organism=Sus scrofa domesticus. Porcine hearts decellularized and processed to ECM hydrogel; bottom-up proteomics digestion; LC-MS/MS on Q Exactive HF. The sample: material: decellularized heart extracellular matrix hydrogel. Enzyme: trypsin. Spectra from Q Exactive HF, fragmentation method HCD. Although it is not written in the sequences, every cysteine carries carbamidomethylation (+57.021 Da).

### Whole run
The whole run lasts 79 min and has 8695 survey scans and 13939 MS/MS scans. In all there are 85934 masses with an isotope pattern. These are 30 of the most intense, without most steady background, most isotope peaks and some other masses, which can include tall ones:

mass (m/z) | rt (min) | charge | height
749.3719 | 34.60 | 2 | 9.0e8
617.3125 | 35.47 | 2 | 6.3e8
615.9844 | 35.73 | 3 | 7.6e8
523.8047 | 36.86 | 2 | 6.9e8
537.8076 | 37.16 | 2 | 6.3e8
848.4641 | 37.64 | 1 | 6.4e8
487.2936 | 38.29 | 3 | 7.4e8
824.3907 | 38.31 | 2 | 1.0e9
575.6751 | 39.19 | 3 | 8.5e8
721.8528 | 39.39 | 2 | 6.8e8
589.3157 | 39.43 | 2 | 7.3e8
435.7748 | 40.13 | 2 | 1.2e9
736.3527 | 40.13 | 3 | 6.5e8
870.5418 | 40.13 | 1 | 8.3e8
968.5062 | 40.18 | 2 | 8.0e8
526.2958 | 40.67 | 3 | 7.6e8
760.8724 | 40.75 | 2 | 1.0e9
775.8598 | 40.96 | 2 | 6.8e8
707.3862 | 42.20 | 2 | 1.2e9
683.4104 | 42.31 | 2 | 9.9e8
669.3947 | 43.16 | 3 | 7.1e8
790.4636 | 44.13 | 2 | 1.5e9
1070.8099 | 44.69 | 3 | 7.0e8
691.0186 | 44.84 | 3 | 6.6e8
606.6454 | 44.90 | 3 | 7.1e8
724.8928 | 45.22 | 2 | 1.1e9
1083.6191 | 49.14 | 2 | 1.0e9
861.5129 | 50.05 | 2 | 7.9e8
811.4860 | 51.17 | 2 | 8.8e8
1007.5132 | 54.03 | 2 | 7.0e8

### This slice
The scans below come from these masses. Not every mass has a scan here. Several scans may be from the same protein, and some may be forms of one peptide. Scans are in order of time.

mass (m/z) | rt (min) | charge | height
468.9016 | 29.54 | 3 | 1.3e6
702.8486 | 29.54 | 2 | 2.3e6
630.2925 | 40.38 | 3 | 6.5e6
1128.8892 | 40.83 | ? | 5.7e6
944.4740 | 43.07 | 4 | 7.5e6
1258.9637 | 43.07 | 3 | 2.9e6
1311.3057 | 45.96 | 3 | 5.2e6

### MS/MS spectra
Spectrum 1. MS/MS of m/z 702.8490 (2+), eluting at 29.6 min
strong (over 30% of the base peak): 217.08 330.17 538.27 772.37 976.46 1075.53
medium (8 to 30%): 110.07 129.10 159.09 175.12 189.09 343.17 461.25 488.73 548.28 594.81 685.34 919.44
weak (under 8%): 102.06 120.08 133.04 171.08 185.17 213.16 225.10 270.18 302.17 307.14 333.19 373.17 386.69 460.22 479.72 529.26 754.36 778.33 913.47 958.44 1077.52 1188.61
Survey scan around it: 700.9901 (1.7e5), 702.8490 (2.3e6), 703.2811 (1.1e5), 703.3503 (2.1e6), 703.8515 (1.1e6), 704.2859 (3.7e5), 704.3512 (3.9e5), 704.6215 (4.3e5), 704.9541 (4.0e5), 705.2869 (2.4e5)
Leading candidate: SEIVGFSHSGAASR - 0.99
Protein: Plakophilin-2 (A0A8D1DS23)
Interpreted peaks: Imm-E at 102.06 | Imm-H at 110.07 | Imm-F at 120.08 | y_1 at 175.12 | int IV-CO at 185.17 | a_2 at 189.09 | int IV at 213.16 | b_2 at 217.08 | int SH at 225.10 | int IVG at 270.18 | a_3 at 302.17 | b_3 at 330.17 | y_3 at 333.19 | y_7++ at 343.17 | y_8++ at 386.69 | y_9++ at 460.22 | y_5 at 461.25 | y_10-H2O++ at 479.72 | y_10++ at 488.73 | y_11-H2O++ at 529.26 | y_11++ at 538.27 | y_6 at 548.28 | y_12++ at 594.81 | y_7 at 685.34 | y_8-H2O at 754.36 | y_8 at 772.37 | y_9 at 919.44 | y_10 at 976.46 | y_11 at 1075.53 | y_12 at 1188.61

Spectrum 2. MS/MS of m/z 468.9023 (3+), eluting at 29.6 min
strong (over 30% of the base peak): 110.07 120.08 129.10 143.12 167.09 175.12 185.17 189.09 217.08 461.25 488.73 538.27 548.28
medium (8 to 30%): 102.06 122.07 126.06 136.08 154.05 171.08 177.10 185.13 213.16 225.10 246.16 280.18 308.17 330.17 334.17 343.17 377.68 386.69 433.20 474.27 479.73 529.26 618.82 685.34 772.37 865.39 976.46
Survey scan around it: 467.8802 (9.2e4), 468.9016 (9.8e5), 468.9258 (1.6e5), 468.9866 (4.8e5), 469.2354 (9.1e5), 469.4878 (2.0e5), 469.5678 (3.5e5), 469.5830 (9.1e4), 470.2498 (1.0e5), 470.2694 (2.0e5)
Same neutral mass as scan 1, at another charge and at about the same time. The peaks in common include that scan's y_6, y_7, y_7++, y_8, y_8++, y_10, y_10++ and y_11++.
Leading candidate: SEIVGFSHSGAASR - 0.99
Protein: Plakophilin-2 (A0A8D1DS23)
Interpreted peaks: Imm-E at 102.06 | Imm-H at 110.07 | Imm-F at 120.08 | y_1 at 175.12 | int IV-CO at 185.17 | a_2 at 189.09 | int IV at 213.16 | b_2 at 217.08 | int SH at 225.10 | b_3 at 330.17 | y_7-H2O++ at 334.17 | y_7++ at 343.17 | y_8-H2O++ at 377.68 | y_8++ at 386.69 | y_5 at 461.25 | y_10-H2O++ at 479.73 | y_10++ at 488.73 | y_11-H2O++ at 529.26 | y_11++ at 538.27 | y_6 at 548.28 | y_7 at 685.34 | y_8 at 772.37 | y_10 at 976.46

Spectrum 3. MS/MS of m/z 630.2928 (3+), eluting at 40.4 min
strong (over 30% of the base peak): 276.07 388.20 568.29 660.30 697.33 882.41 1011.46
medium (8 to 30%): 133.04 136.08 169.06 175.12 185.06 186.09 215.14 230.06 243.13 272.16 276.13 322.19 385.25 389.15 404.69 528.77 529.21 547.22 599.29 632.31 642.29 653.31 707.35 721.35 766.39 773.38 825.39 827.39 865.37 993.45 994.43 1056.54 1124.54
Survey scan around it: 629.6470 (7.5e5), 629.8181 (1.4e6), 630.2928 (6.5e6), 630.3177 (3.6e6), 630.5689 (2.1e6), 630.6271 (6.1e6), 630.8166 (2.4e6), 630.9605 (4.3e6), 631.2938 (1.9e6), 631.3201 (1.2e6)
Leading candidate: unidentified

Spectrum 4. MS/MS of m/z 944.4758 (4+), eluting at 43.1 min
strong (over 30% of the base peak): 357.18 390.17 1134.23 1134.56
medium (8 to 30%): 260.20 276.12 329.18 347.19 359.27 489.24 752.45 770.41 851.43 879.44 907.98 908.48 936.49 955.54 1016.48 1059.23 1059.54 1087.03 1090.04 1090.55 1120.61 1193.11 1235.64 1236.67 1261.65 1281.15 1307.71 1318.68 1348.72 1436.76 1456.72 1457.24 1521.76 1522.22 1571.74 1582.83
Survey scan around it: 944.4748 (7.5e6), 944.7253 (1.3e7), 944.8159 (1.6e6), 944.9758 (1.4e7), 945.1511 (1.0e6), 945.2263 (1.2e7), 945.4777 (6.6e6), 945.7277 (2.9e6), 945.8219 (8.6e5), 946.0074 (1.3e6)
Leading candidate: TSSVPEYVYNLHLVENDFAGGRYPVTQTYDVLK - 0.90
Protein: Plakophilin-2 (A0A8D1DS23)
Interpreted peaks: y_2 at 260.20 | b_3 at 276.12 | int VTQ at 329.18 | b_4-H2O at 357.18 | y_3 at 359.27 | int PEY at 390.17 | int VPEY at 489.24 | y_13++ at 770.41 | y_16++ at 907.98 | y_16++ isotope at 908.48 | y_19++ at 1087.03 | y_29+++ at 1134.23 | y_29+++ isotope at 1134.56 | y_21++ at 1193.11 | y_22++ at 1261.65 | y_25++ at 1456.72

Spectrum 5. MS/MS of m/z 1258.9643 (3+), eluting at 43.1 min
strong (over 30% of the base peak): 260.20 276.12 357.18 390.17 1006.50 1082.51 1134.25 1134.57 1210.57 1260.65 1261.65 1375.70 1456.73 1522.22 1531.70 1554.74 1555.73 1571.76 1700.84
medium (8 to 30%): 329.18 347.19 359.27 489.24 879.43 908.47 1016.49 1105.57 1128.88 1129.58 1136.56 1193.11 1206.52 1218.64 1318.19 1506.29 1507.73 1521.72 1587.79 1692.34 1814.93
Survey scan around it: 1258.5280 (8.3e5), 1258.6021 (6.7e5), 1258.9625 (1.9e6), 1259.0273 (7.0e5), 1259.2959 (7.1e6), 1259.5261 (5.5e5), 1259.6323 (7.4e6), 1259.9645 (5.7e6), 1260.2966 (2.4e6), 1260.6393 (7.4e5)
The same neutral mass as scan 4, in a different charge state and at about the same time. Shared peaks include scan 4's b_3, y_2, y_3, y_21++, y_22++ and y_25++.
Leading candidate: TSSVPEYVYNLHLVENDFAGGRYPVTQTYDVLK - 0.90
Protein: Plakophilin-2 (A0A8D1DS23)
Interpreted peaks: y_2 at 260.20 | b_3 at 276.12 | int VTQ at 329.18 | b_4-H2O at 357.18 | y_3 at 359.27 | int PEY at 390.17 | int VPEY at 489.24 | y_20++ at 1136.56 | y_21++ at 1193.11 | y_22++ at 1261.65 | y_23++ at 1318.19 | y_25++ at 1456.73 | y_26++ at 1506.29 | y_27++ at 1587.79 | y_29-NH3++ at 1692.34 | y_29++ at 1700.84 | y_16 at 1814.93

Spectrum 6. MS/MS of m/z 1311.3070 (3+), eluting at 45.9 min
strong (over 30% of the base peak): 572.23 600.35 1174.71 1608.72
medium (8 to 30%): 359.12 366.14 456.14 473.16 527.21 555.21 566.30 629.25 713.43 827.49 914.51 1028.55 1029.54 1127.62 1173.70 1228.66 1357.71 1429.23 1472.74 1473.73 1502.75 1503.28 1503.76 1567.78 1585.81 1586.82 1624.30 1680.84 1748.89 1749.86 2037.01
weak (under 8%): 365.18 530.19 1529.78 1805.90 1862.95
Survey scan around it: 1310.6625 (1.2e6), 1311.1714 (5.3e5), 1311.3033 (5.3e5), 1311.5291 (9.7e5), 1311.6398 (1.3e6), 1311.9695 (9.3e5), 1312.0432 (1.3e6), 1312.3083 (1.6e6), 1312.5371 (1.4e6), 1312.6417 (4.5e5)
Leading candidate: no peptide assigned

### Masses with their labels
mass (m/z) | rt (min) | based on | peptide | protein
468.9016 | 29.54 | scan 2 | SEIVGFSHSGAASR | Plakophilin-2 (A0A8D1DS23)
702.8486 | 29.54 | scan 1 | SEIVGFSHSGAASR | Plakophilin-2 (A0A8D1DS23)
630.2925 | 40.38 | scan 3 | unknown | -
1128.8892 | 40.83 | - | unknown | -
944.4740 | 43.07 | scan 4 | TSSVPEYVYNLHLVENDFAGGRYPVTQTYDVLK | Plakophilin-2 (A0A8D1DS23)
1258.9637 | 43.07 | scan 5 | TSSVPEYVYNLHLVENDFAGGRYPVTQTYDVLK | Plakophilin-2 (A0A8D1DS23)
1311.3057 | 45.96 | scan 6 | unknown | -

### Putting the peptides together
- Scans 1, 2, 4 and 5: 2 peptides of Plakophilin-2 (A0A8D1DS23). These scans cover residues 80-112 and 197-210 of its 831 residues.